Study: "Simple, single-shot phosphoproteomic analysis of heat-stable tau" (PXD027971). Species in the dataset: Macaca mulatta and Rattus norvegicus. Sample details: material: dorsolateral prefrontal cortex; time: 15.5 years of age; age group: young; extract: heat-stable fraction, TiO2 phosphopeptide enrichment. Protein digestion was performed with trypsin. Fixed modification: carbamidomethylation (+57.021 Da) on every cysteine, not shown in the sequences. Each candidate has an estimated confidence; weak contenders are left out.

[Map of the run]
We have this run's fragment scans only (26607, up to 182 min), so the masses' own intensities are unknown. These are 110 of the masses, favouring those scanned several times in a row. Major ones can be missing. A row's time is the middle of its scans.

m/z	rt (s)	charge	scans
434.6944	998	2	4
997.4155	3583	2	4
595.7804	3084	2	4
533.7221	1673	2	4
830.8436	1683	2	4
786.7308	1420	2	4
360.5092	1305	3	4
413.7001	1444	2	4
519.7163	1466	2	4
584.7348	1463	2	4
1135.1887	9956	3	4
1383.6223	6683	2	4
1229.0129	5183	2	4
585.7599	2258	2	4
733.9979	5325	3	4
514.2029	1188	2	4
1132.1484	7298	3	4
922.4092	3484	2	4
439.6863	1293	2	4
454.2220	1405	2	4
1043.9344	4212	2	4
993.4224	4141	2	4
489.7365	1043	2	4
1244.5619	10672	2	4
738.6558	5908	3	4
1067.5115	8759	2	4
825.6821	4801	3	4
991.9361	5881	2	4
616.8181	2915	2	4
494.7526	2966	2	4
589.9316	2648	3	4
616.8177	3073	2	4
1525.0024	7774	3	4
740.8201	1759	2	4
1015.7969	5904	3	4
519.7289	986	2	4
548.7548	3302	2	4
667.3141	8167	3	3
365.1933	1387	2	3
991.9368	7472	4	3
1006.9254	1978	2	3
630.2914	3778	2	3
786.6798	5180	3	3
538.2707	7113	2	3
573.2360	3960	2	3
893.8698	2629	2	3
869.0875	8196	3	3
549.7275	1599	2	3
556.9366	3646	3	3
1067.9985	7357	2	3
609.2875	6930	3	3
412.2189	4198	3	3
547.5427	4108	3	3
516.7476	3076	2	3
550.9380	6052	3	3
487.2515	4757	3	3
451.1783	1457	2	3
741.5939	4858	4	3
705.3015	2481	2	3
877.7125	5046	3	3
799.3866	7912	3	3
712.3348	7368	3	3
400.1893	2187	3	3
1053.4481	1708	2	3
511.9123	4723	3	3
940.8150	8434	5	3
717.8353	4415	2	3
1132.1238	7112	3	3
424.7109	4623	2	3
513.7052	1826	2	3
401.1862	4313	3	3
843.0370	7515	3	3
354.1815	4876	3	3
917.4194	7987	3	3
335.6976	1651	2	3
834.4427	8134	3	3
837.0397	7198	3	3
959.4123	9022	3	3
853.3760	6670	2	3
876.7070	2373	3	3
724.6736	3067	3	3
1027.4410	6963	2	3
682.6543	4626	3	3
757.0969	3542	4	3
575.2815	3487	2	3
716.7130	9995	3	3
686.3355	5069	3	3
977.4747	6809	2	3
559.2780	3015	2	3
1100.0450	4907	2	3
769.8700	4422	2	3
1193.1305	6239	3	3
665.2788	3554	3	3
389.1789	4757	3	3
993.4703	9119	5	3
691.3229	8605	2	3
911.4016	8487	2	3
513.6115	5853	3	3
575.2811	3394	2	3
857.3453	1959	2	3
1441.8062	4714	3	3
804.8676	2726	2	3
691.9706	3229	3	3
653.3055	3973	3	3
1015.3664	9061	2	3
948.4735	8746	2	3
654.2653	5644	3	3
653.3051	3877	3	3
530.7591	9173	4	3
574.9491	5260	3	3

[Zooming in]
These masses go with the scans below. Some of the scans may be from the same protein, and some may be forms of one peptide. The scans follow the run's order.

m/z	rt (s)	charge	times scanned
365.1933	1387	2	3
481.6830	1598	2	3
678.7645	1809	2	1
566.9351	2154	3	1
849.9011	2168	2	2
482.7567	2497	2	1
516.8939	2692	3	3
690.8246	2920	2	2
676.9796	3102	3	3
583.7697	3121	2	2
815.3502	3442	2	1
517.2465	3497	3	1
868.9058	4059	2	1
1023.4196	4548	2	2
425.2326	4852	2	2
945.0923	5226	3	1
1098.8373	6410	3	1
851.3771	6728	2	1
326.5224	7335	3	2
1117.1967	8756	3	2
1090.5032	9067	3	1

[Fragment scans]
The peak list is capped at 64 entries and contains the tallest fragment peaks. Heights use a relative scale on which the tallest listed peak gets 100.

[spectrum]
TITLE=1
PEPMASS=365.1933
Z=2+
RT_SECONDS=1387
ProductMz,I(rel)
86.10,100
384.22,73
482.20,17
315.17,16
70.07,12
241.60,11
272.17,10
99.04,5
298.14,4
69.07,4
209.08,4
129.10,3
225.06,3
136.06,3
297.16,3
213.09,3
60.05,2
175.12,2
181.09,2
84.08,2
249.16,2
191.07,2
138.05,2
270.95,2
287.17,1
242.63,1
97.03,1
Identified fragments: nothing assigned
Potential peptides: no reliable match

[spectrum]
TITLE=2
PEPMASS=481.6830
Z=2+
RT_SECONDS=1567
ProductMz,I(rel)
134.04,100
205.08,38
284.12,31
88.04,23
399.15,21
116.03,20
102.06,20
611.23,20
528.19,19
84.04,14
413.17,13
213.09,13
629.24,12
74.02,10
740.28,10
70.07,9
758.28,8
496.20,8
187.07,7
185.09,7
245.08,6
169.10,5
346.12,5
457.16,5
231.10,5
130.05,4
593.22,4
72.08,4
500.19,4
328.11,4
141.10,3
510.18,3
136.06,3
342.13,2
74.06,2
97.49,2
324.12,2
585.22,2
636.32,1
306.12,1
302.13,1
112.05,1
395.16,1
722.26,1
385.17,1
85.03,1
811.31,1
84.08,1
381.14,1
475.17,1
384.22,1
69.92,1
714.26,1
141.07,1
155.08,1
Identified fragments:
mz,ion
70.07,immonium P
74.06,immonium T
84.04,immonium E-H2O
88.04,a(1)
102.06,immonium E
116.03,y(1)-H2O
134.04,y(1)
141.10,int(PA-CO)
169.10,int(PA)
185.09,a(2)
187.07,y(2)-H2O
205.08,y(2)
213.09,b(2)
231.10,int(ET)
245.08,int(DE)
284.12,b(3)
302.13,int(TEA)
328.11,int(DET-H2O)
346.12,int(DET)
381.14,b(4)-H2O
399.15,b(4)
413.17,int(PADE)
475.17,int(DETE)
500.19,a(5)
510.18,b(5)-H2O
528.19,b(5)
611.23,b(6)-H2O
629.24,b(6)
740.28,b(7)-H2O
758.28,b(7)
811.31,b(8)-H2O
Potential peptides:
  DPADETEAD: near certain

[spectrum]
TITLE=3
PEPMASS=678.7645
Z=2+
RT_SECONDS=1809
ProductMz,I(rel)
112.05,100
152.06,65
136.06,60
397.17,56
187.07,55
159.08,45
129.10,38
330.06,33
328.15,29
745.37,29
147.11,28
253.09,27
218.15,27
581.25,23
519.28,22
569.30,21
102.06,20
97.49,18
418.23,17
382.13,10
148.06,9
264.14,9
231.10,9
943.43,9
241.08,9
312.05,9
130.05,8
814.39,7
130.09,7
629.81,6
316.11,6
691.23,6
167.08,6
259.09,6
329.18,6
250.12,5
Identified fragments:
mz,ion
102.06,immonium E
129.10,y(1)-H2O
130.09,y(1)-NH3
147.11,y(1)
159.08,a(2)
187.07,b(2)
218.15,y(2)
316.11,b(3)
328.15,int(PET)
329.18,y(3)-H2O
418.23,y(4)
519.28,y(5)
745.37,y(7)
814.39,y(8)-H3PO4
943.43,y(9)-H3PO4
Potential peptides:
  DAEES[Phospho]PETAEAK: near certain

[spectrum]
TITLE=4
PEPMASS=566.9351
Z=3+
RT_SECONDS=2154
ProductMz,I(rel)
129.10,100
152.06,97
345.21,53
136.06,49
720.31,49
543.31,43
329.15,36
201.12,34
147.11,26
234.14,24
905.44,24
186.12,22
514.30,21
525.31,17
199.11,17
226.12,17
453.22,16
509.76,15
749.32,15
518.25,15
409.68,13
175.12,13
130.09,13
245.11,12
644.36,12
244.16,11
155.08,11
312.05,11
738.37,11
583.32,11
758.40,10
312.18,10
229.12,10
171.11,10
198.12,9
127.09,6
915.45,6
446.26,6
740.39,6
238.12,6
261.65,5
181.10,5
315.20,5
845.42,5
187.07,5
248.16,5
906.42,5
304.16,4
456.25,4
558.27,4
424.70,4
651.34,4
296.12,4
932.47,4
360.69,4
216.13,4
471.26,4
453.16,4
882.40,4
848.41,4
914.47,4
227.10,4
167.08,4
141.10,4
Identified fragments:
mz,ion
129.10,y(1)-H2O
130.09,y(1)-NH3
147.11,y(1)
198.12,b(2)-H2O
199.11,b(2)-NH3
216.13,b(2)
248.16,y(2)
315.20,b(3)
345.21,y(3)
446.26,y(4)
471.26,b(5)-H3PO4
525.31,y(5)-H2O
543.31,y(5)
644.36,y(6)
740.39,y(7)-H2O
749.32,b(7)-H2O
758.40,y(7)
915.45,y(9)-NH3
932.47,y(9)
Potential peptides:
  KSVSS[Phospho]PTSSNTPTPTK: likely
  KSVS[Phospho]SPTSSNTPTPTK: long shot
Same sequence; the site is what is uncertain.

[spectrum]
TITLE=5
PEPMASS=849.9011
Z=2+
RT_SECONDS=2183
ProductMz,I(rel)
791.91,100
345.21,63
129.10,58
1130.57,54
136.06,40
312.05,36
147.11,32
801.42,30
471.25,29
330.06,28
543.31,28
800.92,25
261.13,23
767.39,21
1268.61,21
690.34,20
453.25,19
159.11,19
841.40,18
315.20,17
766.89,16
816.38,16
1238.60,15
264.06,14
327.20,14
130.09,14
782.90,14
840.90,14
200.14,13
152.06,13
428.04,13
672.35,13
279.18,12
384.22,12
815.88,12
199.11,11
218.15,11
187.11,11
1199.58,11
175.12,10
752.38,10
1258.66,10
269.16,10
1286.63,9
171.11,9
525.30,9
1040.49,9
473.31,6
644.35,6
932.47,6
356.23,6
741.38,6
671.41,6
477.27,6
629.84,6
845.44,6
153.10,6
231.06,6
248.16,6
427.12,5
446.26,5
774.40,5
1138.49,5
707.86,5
Identified fragments:
mz,ion
129.10,y(1)-H2O
130.09,y(1)-NH3
147.11,y(1)
199.11,b(2)-NH3
248.16,y(2)
315.20,b(3)
327.20,y(3)-H2O
345.21,y(3)
384.22,b(4)-H2O
446.26,y(4)
471.25,b(5)-H3PO4
525.30,y(5)-H2O
543.31,y(5)
644.35,y(6)
741.38,y(7)-NH3
800.92,p-H3PO4^2
801.42,p-H3PO4^2 M+1
840.90,p-H2O^2
841.40,p-NH3^2
845.44,y(8)
932.47,y(9)
1130.57,y(11)
1199.58,y(12)-H3PO4
1286.63,y(13)-H3PO4
Potential peptides:
  KSVSS[Phospho]PTSSNTPTPTK: likely
  KSVS[Phospho]SPTSSNTPTPTK: long shot
Same sequence; the site is what is uncertain.

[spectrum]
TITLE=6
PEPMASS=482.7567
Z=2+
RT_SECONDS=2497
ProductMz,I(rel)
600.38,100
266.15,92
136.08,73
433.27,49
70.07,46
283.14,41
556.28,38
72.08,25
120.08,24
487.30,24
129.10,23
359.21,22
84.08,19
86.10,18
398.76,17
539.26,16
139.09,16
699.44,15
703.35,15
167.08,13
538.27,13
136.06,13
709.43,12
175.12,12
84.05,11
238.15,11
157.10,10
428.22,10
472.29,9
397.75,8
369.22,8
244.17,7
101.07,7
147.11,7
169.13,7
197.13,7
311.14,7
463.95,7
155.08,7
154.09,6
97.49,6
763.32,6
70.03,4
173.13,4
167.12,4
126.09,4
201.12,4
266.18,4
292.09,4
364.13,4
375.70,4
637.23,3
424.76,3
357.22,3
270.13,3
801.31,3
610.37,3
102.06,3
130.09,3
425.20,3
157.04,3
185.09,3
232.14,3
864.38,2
Identified fragments: nothing assigned
Potential peptides: unidentified

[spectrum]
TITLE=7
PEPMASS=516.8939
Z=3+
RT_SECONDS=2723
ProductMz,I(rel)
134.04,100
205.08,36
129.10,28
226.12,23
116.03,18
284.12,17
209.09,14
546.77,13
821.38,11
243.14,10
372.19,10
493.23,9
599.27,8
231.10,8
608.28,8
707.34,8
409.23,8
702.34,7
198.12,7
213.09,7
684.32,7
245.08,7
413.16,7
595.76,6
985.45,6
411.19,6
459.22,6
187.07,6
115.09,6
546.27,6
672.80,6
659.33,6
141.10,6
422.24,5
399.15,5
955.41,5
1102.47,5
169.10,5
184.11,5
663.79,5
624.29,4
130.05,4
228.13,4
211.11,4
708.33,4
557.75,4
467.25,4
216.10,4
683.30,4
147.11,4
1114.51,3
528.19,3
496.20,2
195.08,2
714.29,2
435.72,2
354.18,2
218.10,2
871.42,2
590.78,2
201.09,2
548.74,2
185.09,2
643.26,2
Relative to scan 2, the neutral mass is about 586.31 Da heavier. The peaks in common include that scan's y(1) and y(2). Moved by the same mass: scan 2's b(4) to 985.45 (b(9) here), b(5) to 1114.51 (b(10) here).
Identified fragments:
mz,ion
116.03,y(1)-H2O
134.04,y(1)
141.10,int(PA-CO)
169.10,int(PA)
185.09,int(DP-CO)
187.07,y(2)-H2O
201.09,int(EA)
205.08,y(2)
213.09,int(DP)
226.12,b(2)-NH3
231.10,int(ET)
243.14,b(2)
245.08,int(DE)
284.12,int(DPA)
354.18,b(3)-H2O
372.19,b(3)
399.15,int(DPAD)
413.16,int(PADE)
435.72,b(8)^2
459.22,b(4)
493.23,b(9)^2
548.74,b(10)-H2O^2
557.75,b(10)^2
599.27,b(11)-H2O^2
608.28,b(11)^2
643.26,int(PADETE)
663.79,b(12)-H2O^2
672.80,b(12)^2
684.32,b(6)-H2O
702.34,b(6)
985.45,b(9)
1114.51,b(10)
Potential peptides:
  NKESKDPADETEAD: near certain

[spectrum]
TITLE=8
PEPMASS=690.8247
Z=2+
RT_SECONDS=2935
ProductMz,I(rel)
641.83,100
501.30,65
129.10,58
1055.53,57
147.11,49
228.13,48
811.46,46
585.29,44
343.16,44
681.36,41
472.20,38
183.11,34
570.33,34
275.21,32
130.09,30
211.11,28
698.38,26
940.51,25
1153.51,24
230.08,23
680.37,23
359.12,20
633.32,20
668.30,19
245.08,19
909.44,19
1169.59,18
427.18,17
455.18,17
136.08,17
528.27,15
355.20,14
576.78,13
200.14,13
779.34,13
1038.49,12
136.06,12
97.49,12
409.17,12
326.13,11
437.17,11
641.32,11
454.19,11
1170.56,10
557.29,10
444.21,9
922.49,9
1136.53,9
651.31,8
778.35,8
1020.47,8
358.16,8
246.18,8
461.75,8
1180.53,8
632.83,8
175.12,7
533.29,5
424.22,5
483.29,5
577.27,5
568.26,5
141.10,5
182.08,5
Identified fragments:
mz,ion
129.10,y(1)-H2O
130.09,y(1)-NH3
147.11,y(1)
200.14,a(2)
211.11,b(2)-NH3
228.13,b(2)
230.08,int(ND)
245.08,int(DE)
275.21,y(2)
326.13,b(3)-NH3
343.16,b(3)
355.20,int(PEK)
358.16,int(DEL)
359.12,int(NDE)
444.21,a(4)
454.19,b(4)-H2O
455.18,b(4)-NH3
472.20,b(4)
483.29,y(4)-H2O
501.30,y(4)
528.27,y(9)-H3PO4^2
568.26,b(5)-NH3
570.33,y(5)-H3PO4
585.29,b(5)
641.83,p-H3PO4^2
668.30,y(5)
698.38,y(6)-H3PO4
778.35,y(6)-H2O
779.34,y(6)-NH3
811.46,y(7)-H3PO4
909.44,y(7)
940.51,y(8)-H3PO4
1020.47,y(8)-H2O
1038.49,y(8)
1055.53,y(9)-H3PO4
1153.51,y(9)
1169.59,y(10)-H3PO4
Potential peptides:
  LNDELQS[Phospho]PEKK: near certain

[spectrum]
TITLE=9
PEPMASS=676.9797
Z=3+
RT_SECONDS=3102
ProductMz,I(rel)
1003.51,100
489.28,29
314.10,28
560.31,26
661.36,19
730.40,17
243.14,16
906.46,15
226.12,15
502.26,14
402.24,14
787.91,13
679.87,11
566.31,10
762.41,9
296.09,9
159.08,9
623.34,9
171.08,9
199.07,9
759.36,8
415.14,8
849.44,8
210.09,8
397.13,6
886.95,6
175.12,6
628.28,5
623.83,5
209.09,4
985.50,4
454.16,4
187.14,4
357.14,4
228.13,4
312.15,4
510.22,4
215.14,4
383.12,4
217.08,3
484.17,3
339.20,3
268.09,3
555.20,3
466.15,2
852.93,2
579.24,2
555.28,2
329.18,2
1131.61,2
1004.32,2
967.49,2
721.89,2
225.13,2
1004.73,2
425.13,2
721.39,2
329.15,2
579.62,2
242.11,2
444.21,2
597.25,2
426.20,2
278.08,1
Identified fragments:
mz,ion
159.08,b(2)
175.12,y(1)
187.14,int(TL-CO)
199.07,int(DT-H2O)
215.14,int(TL)
217.08,int(DT)
228.13,int(LN)
242.11,int(PGS)
243.14,int(NK)
329.18,int(TLN)
357.14,b(4)-H3PO4
402.24,y(4)
444.21,int(DTLN)
489.28,y(5)
502.26,y(11)^2
560.31,y(6)
566.31,y(12)^2
661.36,y(7)
679.87,y(14)^2
721.39,y(15)-H2O^2
721.89,y(15)-H2O^2 M+1
730.40,y(15)^2
762.41,y(8)
787.91,y(16)^2
849.44,y(9)
886.95,y(18)-H3PO4^2
906.46,y(10)
985.50,y(11)-H2O
1003.51,y(11)
1131.61,y(12)
Potential peptides:
  ASS[Phospho]EDTLNKPGSTTASGVAR: very likely

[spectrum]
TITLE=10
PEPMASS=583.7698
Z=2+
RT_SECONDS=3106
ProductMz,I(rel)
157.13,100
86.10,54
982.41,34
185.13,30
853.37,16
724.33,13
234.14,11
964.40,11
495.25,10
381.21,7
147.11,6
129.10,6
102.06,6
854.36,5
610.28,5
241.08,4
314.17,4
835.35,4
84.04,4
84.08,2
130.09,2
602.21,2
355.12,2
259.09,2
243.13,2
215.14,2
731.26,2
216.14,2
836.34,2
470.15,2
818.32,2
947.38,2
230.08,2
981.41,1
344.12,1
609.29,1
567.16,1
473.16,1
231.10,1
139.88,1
Identified fragments:
mz,ion
84.04,immonium E-H2O
84.08,immonium K-NH3
86.10,immonium L/I
102.06,immonium E
129.10,y(1)-H2O
130.09,y(1)-NH3
147.11,y(1)
157.13,a(2)
185.13,b(2)
215.14,int(IE-CO)
216.14,y(2)-H2O
230.08,int(NN[Deamidated])
231.10,int(EE-CO)
234.14,y(2)
241.08,int(EE-H2O)
243.13,int(IE)
259.09,int(EE)
314.17,b(3)
344.12,int(NN[Deamidated]N)
381.21,y(3)
495.25,y(4)
610.28,y(5)
724.33,y(6)
835.35,y(7)-H2O
836.34,y(7)-NH3
853.37,y(7)
964.40,y(8)-H2O
982.41,y(8)
Potential peptides:
  AIEENN[Deamidated]NFSK: likely
  ALEENN[Deamidated]NFSK: long shot
  AIEEN[Deamidated]NNFSK: long shot

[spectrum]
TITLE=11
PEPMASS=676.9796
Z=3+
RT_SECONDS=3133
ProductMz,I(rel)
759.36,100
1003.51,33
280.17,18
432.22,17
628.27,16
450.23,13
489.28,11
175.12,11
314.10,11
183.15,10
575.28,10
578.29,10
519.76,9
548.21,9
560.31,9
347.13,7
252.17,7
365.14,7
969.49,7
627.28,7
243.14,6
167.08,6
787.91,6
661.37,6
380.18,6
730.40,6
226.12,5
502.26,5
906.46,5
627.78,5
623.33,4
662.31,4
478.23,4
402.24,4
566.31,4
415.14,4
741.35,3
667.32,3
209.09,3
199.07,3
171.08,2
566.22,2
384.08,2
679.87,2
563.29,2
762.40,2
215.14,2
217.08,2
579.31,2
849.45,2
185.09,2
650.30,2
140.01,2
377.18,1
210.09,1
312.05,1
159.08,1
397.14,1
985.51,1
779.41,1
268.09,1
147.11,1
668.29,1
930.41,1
The same precursor as scan 9. Recurring here: that scan's y(9), y(10), y(11), y(11)^2, y(12)^2, y(14)^2, y(15)^2 and y(16)^2.
Identified fragments:
mz,ion
159.08,b(2)
175.12,y(1)
384.08,int(SS[Phospho]E)
402.24,y(4)
489.28,y(5)
502.26,y(11)^2
560.31,y(6)
566.31,y(12)^2
623.33,y(13)^2
661.37,y(7)
679.87,y(14)^2
730.40,y(15)^2
762.40,y(8)
779.41,y(16)-NH3^2
787.91,y(16)^2
849.45,y(9)
906.46,y(10)
985.51,y(11)-H2O
1003.51,y(11)
Potential peptides:
  ASS[Phospho]EDTLNKPGSTTASGVAR: very likely
  AS[Phospho]SEDTLNKPGSTTASGVAR: long shot
Same sequence; the site is what is uncertain.

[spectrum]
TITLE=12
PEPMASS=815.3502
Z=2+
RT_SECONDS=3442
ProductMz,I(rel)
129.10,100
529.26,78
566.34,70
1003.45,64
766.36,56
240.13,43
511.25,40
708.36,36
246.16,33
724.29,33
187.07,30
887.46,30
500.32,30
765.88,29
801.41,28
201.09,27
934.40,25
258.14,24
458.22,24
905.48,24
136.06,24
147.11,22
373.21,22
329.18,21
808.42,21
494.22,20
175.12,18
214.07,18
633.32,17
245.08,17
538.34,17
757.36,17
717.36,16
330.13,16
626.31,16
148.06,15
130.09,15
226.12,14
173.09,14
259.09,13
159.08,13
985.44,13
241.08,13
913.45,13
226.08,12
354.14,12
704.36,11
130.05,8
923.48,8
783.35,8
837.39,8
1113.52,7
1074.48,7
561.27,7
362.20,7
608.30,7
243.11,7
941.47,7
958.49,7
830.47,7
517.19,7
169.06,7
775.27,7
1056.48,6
Identified fragments:
mz,ion
129.10,y(1)-H2O
130.09,y(1)-NH3
147.11,y(1)
173.09,a(2)
201.09,b(2)
258.14,y(2)-H2O
329.18,int(EKA)
330.13,b(3)
373.21,y(3)
458.22,b(4)
511.25,b(5)-H2O
529.26,b(5)
608.30,b(6)-H2O
626.31,b(6)
766.36,p-H3PO4^2
808.42,b(8)-H2O
905.48,b(9)-H2O
923.48,b(9)
1003.45,y(9)-H3PO4
1074.48,y(10)-H3PO4
Potential peptides:
  AEEKAPSLPS[Phospho]S[Phospho]PEK: toss-up
  AEEKAPS[Phospho]LPSS[Phospho]PEK: long shot
  AEEKAPS[Phospho]LPS[Phospho]SPEK: long shot
Same sequence; the site is what is uncertain.

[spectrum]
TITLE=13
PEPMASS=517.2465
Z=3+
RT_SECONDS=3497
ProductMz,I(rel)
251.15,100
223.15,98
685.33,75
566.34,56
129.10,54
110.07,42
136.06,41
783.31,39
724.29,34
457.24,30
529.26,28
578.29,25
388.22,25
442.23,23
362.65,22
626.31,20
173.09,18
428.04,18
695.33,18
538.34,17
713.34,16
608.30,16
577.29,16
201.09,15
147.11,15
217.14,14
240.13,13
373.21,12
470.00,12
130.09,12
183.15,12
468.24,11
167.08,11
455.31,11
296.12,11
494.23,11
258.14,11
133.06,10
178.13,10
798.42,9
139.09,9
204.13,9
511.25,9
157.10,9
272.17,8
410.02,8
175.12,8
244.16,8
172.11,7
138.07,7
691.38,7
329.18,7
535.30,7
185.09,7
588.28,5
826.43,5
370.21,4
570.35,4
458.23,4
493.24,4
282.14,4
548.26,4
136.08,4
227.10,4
Identified fragments:
mz,ion
129.10,y(1)-H2O
130.09,y(1)-NH3
147.11,y(1)
173.09,a(2)
201.09,b(2)
258.14,y(2)-H2O
329.18,int(EKA)
362.65,y(6)^2
373.21,y(3)
442.23,y(4)-H3PO4
511.25,b(5)-H2O
529.26,b(5)
608.30,b(6)-H2O
626.31,b(6)
695.33,b(7)-H2O
713.34,b(7)
724.29,y(6)
826.43,b(8)
Potential peptides:
  AEEKAPSLPSS[Phospho]PEK: likely
  AEEKAPSLPS[Phospho]SPEK: long shot
Same sequence; the site is what is uncertain.

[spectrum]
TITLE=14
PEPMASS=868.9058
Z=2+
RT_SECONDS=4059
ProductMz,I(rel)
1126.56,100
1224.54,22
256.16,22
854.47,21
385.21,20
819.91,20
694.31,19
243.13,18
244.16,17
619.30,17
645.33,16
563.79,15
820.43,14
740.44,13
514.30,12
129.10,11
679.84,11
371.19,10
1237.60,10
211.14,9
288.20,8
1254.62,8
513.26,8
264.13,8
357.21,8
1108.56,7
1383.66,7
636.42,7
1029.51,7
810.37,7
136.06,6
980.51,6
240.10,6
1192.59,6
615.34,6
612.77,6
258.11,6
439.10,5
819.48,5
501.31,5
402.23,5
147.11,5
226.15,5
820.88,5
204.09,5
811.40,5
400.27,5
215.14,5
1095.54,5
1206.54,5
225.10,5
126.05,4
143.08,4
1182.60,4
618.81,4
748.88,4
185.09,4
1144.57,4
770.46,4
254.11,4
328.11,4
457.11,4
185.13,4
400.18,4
Identified fragments:
mz,ion
129.10,y(1)-H2O
143.08,b(2)
147.11,y(1)
185.13,int(AL)
215.14,int(LT)
226.15,y(2)-H2O
240.10,int(EQ-H2O)
243.13,int(LE)
244.16,y(2)
256.16,b(3)
258.11,int(EQ)
357.21,a(4)
371.19,int(LEQ)
385.21,b(4)
400.27,y(3)
501.31,y(4)
513.26,b(5)
563.79,y(10)-H3PO4^2
612.77,y(10)^2
740.44,y(7)-H3PO4
748.88,y(13)-H3PO4^2
819.91,p-H3PO4^2
1029.51,y(9)-H3PO4
1126.56,y(10)-H3PO4
1206.54,y(10)-H2O
1224.54,y(10)
1254.62,y(11)-H3PO4
1383.66,y(12)-H3PO4
Potential peptides:
  AALEQPCEGS[Phospho]LTRPK: very likely

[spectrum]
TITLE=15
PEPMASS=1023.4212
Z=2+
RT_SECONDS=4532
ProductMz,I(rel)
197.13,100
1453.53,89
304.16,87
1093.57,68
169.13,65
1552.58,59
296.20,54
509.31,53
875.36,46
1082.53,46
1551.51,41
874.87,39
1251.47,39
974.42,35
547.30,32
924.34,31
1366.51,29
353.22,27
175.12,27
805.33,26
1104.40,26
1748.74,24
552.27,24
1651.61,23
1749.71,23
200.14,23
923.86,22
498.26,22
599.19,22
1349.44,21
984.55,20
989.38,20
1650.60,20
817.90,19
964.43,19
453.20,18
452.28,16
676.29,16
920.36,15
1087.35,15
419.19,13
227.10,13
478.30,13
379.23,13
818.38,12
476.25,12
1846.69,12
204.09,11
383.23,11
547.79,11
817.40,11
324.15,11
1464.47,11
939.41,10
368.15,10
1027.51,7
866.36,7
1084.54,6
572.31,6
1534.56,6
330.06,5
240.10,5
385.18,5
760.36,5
Identified fragments:
mz,ion
169.13,int(PV-CO)
175.12,y(1)
197.13,int(PV)
200.14,b(2)
296.20,int(PVV)
304.16,y(2)
379.23,b(4)-NH3
383.23,int(PVVS)
419.19,y(3)
478.30,b(5)-NH3
498.26,int(PVVSD)
676.29,y(5)
805.33,y(6)
874.87,y(15)-H3PO4^2
875.36,y(15)-H3PO4^2 M+1
920.36,y(7)
923.86,y(15)^2
974.42,p-H3PO4^2
989.38,y(8)-H3PO4
1087.35,y(8)
1104.40,y(9)-H3PO4
1251.47,y(10)-H3PO4
1349.44,y(10)
1366.51,y(11)-H3PO4
1453.53,y(12)-H3PO4
1464.47,y(11)
1551.51,y(12)
1552.58,y(13)-H3PO4
1650.60,y(13)
1651.61,y(13) M+1
1748.74,y(15)-H3PO4
1846.69,y(15)
Potential peptides:
  AKPVVSDFDS[Phospho]DEEQDER: near certain

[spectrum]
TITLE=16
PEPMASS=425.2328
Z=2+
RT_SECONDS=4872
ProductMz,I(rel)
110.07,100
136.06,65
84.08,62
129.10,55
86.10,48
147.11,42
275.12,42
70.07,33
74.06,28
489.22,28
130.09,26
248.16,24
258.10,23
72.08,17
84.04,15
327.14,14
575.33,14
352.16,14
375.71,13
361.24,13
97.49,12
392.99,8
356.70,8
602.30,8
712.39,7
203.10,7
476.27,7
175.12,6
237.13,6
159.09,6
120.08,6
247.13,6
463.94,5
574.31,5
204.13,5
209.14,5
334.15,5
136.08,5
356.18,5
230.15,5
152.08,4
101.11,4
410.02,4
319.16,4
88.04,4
Identified fragments:
mz,ion
72.08,immonium V
74.06,immonium T
84.08,immonium K-NH3
86.10,immonium L/I
88.04,immonium D
101.11,immonium K
110.07,immonium H
129.10,y(1)-H2O
130.09,y(1)-NH3
147.11,y(1)
209.14,int(HV-CO)
230.15,y(2)-H2O
237.13,int(HV)
247.13,a(2)
248.16,y(2)
275.12,b(2)
352.16,int(HVD)
356.18,b(3)-H2O
356.70,y(6)^2
361.24,y(3)
476.27,y(4)
489.22,b(4)
575.33,y(5)
602.30,b(5)
712.39,y(6)
Potential peptides:
  HHVDITK: near certain

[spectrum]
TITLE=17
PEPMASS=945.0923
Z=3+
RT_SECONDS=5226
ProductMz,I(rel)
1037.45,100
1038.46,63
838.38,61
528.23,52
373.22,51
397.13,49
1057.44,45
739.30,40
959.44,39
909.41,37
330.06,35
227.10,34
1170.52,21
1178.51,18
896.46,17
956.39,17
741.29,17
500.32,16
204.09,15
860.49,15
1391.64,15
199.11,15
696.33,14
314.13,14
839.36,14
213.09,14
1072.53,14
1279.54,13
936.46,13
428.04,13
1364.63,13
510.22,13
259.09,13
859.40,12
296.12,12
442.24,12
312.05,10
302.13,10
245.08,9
Identified fragments:
mz,ion
199.11,int(PT)
227.10,int(PE)
259.09,int(EE)
296.12,int(PES-H2O)
302.13,int(SVD)
314.13,int(PES)
373.22,y(3)
442.24,y(4)-H3PO4
528.23,int(PESVD)
739.30,b(8)
741.29,y(6)
838.38,b(9)
909.41,b(10)
956.39,y(8)
959.44,y(9)-H3PO4
1037.45,b(11)
1038.46,b(21)-NH3^2
1057.44,y(9)
1072.53,y(10)-H3PO4
1170.52,y(10)
1279.54,b(25)^2
Potential peptides:
  AHSAGGEEVAQPESVDVITSQSNS[Phospho]PTR: very likely

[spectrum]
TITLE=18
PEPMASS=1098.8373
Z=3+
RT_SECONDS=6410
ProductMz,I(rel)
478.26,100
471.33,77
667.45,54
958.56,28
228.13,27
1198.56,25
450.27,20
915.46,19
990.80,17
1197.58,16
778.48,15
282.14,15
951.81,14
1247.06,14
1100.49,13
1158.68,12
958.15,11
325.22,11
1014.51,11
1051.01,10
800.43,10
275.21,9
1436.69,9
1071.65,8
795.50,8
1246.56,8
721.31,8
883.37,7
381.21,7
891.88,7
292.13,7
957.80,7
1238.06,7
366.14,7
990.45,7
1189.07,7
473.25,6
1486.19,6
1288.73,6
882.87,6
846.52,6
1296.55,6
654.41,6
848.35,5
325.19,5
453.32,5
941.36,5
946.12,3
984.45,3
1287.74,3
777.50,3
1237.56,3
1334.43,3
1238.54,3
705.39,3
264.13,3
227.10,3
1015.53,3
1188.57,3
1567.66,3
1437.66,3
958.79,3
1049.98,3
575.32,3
Identified fragments:
mz,ion
228.13,b(2)
264.13,int(PPS-H2O)
275.21,y(2)
282.14,int(PPS)
325.19,b(3)
325.22,int(PVK)
381.21,int(PSPV)
453.32,y(4)-H2O
471.33,y(4)
478.26,int(PPSPV)
575.32,int(PPSPVP)
667.45,y(6)
705.39,b(7)
778.48,y(7)-NH3
795.50,y(7)
958.56,y(8)
1071.65,y(9)
1158.68,y(10)
1246.56,y(23)-H3PO4^2
1247.06,y(23)-H3PO4^2 M+1
1287.74,y(11)
Potential peptides:
  VQPPSPVPPGADVS[Phospho]DSS[Phospho]DDESIYQPVPVKK: long shot
  VQPPSPVPPGADVSDS[Phospho]S[Phospho]DDESIYQPVPVKK: long shot
  VQPPSPVPPGADVS[Phospho]DS[Phospho]SDDESIYQPVPVKK: long shot
Same sequence; the site is what is uncertain.

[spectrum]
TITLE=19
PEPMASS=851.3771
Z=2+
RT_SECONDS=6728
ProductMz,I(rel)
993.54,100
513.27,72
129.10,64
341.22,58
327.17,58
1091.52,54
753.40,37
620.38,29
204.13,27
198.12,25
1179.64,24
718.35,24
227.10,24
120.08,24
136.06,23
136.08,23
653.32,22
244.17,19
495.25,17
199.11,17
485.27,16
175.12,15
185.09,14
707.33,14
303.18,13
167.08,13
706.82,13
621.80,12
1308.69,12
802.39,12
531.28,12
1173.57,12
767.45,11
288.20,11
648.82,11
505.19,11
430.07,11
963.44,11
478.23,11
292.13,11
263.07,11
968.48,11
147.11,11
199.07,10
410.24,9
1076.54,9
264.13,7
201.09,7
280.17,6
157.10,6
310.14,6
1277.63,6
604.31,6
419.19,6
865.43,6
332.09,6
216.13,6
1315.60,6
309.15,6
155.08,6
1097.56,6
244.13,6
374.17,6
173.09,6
Identified fragments:
mz,ion
120.08,immonium F
129.10,y(1)-H2O
147.11,y(1)
198.12,b(2)-H3PO4
199.11,int(PE-CO)
227.10,int(PE)
244.17,y(2)
327.17,b(3)-H3PO4
341.22,y(3)
374.17,int(PEF)
410.24,y(4)-H3PO4
513.27,b(5)-H3PO4
620.38,y(6)-H3PO4
718.35,y(6)
767.45,y(7)-H3PO4
802.39,p-H3PO4^2
865.43,y(7)
993.54,y(9)-H3PO4
1091.52,y(9)
1173.57,y(10)-NH3
1179.64,y(11)-H3PO4
1277.63,y(11)
1308.69,y(12)-H3PO4
Potential peptides:
  S[Phospho]KESVPEFPLS[Phospho]PPK: near certain

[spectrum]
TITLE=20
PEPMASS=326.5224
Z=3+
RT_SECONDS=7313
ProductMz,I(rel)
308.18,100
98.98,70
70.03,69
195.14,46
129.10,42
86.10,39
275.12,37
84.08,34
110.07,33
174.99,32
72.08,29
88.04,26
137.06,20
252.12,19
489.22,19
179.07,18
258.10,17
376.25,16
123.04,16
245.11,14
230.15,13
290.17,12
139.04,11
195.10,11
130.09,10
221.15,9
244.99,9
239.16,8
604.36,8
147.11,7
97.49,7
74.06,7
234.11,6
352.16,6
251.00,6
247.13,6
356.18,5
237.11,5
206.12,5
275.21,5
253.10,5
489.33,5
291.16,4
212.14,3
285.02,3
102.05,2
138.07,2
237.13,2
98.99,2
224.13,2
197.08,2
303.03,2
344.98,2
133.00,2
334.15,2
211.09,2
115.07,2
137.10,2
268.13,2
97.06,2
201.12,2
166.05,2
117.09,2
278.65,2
Compared with scan 16, this peptide measures about 128.09 Da heavier. Shared peaks include that scan's b(2), b(4) and y(1). Moved by the same mass: scan 16's y(2) to 376.25 (y(3) here), y(3) to 489.33 (y(4) here), y(4) to 604.36 (y(5) here).
Identified fragments:
mz,ion
72.08,immonium V
74.06,y(1)^2
84.08,immonium K-NH3
86.10,immonium L/I
88.04,immonium D
110.07,immonium H
129.10,y(1)-H2O
130.09,y(1)-NH3
138.07,b(2)^2
147.11,y(1)
245.11,b(4)^2
247.13,a(2)
275.12,b(2)
275.21,y(2)
352.16,int(HVD)
356.18,b(3)-H2O
376.25,y(3)
489.22,b(4)
489.33,y(4)
604.36,y(5)
Potential peptides:
  HHVDITKK: near certain

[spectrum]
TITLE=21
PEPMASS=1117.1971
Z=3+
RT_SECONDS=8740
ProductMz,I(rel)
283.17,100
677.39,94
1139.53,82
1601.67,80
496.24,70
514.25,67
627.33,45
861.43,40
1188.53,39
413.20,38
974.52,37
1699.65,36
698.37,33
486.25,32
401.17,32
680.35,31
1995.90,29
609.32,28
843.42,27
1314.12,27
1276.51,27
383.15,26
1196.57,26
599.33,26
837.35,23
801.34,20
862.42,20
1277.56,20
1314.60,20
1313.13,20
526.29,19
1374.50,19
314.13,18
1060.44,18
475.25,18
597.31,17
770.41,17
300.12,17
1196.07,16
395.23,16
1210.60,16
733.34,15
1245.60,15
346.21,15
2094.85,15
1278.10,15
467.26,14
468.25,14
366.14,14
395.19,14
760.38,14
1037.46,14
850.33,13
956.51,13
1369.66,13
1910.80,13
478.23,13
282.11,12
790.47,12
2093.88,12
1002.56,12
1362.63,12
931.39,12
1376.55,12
Identified fragments:
mz,ion
282.11,int(PDS-H2O)
283.17,int(PGK)
300.12,int(PDS)
314.13,b(3)
346.21,y(3)
383.15,b(4)-H2O
395.23,int(PSPI)
401.17,b(4)
413.20,int(PDSL)
467.26,int(PGKPS)
475.25,y(4)
486.25,a(5)
496.24,b(5)-H2O
514.25,b(5)
526.29,int(PDSLI)
599.33,a(6)
609.32,b(6)-H2O
627.33,b(6)
680.35,b(7)-H2O
698.37,b(7)
733.34,y(6)
801.34,y(14)-H3PO4^2
843.42,b(8)-H2O
850.33,y(14)^2
861.43,b(8)
931.39,y(8)-H3PO4
956.51,b(9)-H2O
974.52,b(9)
1060.44,y(9)-H3PO4
1139.53,y(21)-H3PO4^2
1188.53,y(21)^2
1196.07,y(22)-H3PO4^2
1196.57,y(22)-H3PO4^2 M+1
1276.51,y(11)-H3PO4
1313.13,y(24)-H3PO4^2
1369.66,y(25)-H3PO4^2
1374.50,y(11)
1601.67,y(14)-H3PO4
1699.65,y(14)
1995.90,y(18)-H3PO4
2093.88,y(18)
Potential peptides:
  TPDSLIAYIPGKPSPIPEVSEES[Phospho]EEEEQAK: very likely
  TPDSLIAYIPGKPSPIPEVS[Phospho]EESEEEEQAK: long shot
Same sequence; the site is what is uncertain.

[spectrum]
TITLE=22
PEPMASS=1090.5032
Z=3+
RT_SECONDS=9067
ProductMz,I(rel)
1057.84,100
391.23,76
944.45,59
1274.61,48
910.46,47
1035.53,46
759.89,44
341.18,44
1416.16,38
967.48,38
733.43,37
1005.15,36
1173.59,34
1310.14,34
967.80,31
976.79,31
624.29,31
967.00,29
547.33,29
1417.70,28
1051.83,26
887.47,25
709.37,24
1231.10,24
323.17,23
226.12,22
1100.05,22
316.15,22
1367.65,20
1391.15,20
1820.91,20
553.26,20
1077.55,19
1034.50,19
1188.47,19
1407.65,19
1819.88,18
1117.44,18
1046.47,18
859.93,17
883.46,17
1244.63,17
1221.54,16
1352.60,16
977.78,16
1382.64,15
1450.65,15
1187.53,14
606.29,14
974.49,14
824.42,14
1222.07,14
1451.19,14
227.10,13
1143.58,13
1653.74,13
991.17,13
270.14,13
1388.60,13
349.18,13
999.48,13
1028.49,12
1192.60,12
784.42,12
Identified fragments:
mz,ion
341.18,b(4)-H3PO4
391.23,y(3)
553.26,b(6)-H3PO4
624.29,b(7)-H3PO4
709.37,y(13)^2
759.89,y(14)^2
824.42,y(15)^2
859.93,y(16)^2
910.46,y(17)^2
967.00,y(18)^2
1035.53,y(19)^2
1057.84,p-H3PO4^3
1077.55,y(10)
1100.05,y(20)^2
1173.59,y(21)^2
1231.10,y(22)^2
1274.61,y(23)^2
1310.14,y(24)^2
1352.60,b(13)-H3PO4
1367.65,y(25)^2
1391.15,b(27)-H3PO4^2
1407.65,y(26)-NH3^2
1416.16,y(26)^2
1653.74,b(16)-H3PO4
Potential peptides:
  ASLS[Phospho]PDASDFEHITAETPSRPLSSTSNPFK: likely
  AS[Phospho]LSPDASDFEHITAETPSRPLSSTSNPFK: long shot
Same sequence; the site is what is uncertain.

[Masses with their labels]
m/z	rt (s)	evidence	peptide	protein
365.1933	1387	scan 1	unknown	-
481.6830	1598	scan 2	DPADETEAD	Stmn1
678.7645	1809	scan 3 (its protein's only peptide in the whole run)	DAEES[Phospho]PETAEAK	PPP6R3 (rests on one peptide)
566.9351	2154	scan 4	KSVSS[Phospho]PTSSNTPTPTK (site uncertain)	SPECC1
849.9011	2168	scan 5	KSVSS[Phospho]PTSSNTPTPTK (site uncertain)	SPECC1
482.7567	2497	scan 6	unknown	-
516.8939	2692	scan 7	NKESKDPADETEAD	Stmn1
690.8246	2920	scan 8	LNDELQS[Phospho]PEKK	Ankyrin-3 (G7N2F0)
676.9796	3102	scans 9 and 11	ASS[Phospho]EDTLNKPGSTTASGVAR	SPECC1
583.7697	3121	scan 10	AIEENN[Deamidated]NFSK (site uncertain)	Stmn1 (or a close relative)
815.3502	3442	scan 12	AEEKAPSLPS[Phospho]S[Phospho]PEK (site uncertain)	Ankyrin-3 (G7N2F0)
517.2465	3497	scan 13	AEEKAPSLPSS[Phospho]PEK (site uncertain)	Ankyrin-3 (G7N2F0)
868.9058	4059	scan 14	AALEQPCEGS[Phospho]LTRPK	Cplx2
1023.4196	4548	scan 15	AKPVVSDFDS[Phospho]DEEQDER	SMARCA2
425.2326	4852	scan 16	HHVDITK	THEMIS
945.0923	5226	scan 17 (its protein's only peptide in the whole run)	AHSAGGEEVAQPESVDVITSQSNS[Phospho]PTR	NHS (rests on one peptide)
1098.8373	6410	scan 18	VQPPSPVPPGADVS[Phospho]DSS[Phospho]DDESIYQPVPVKK (only a guess)	Ankyrin-3 (G7N2F0), if the peptide is right
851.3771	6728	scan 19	S[Phospho]KESVPEFPLS[Phospho]PPK	Stmn1
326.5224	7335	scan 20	HHVDITKK	THEMIS
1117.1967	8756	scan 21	TPDSLIAYIPGKPSPIPEVSEES[Phospho]EEEEQAK (site uncertain)	Ankyrin-3 (G7N2F0)
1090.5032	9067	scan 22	ASLS[Phospho]PDASDFEHITAETPSRPLSSTSNPFK (site uncertain)	SPECC1

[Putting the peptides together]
- Scans 2, 7, 10 and 19: 4 peptides of Stathmin (Stmn1, P13668, Rattus norvegicus). These scans cover residues 28-41, 86-95 and 136-149 of its 149 residues. 1 of the peptides could also come from a close relative.
- Scans 4, 5, 9, 11 and 22: 3 peptides of Sperm antigen with calponin homology and coiled-coil domains 1 (SPECC1, F6YFS0). These scans cover residues 53-72, 130-145 and 322-351 of its 1068 residues.
- Scans 8, 12, 13 and 21: 3 peptides of Ankyrin-3 (EGK_19834, G7N2F0). These scans cover residues 2602-2612, 2662-2675 and 3185-3214 of its 4376 residues. Scan 18 may belong here too.
- Scans 16 and 20: 2 peptides of Thymocyte selection associated (THEMIS, F7FZ66). These scans cover residues 627-634 of its 680 residues.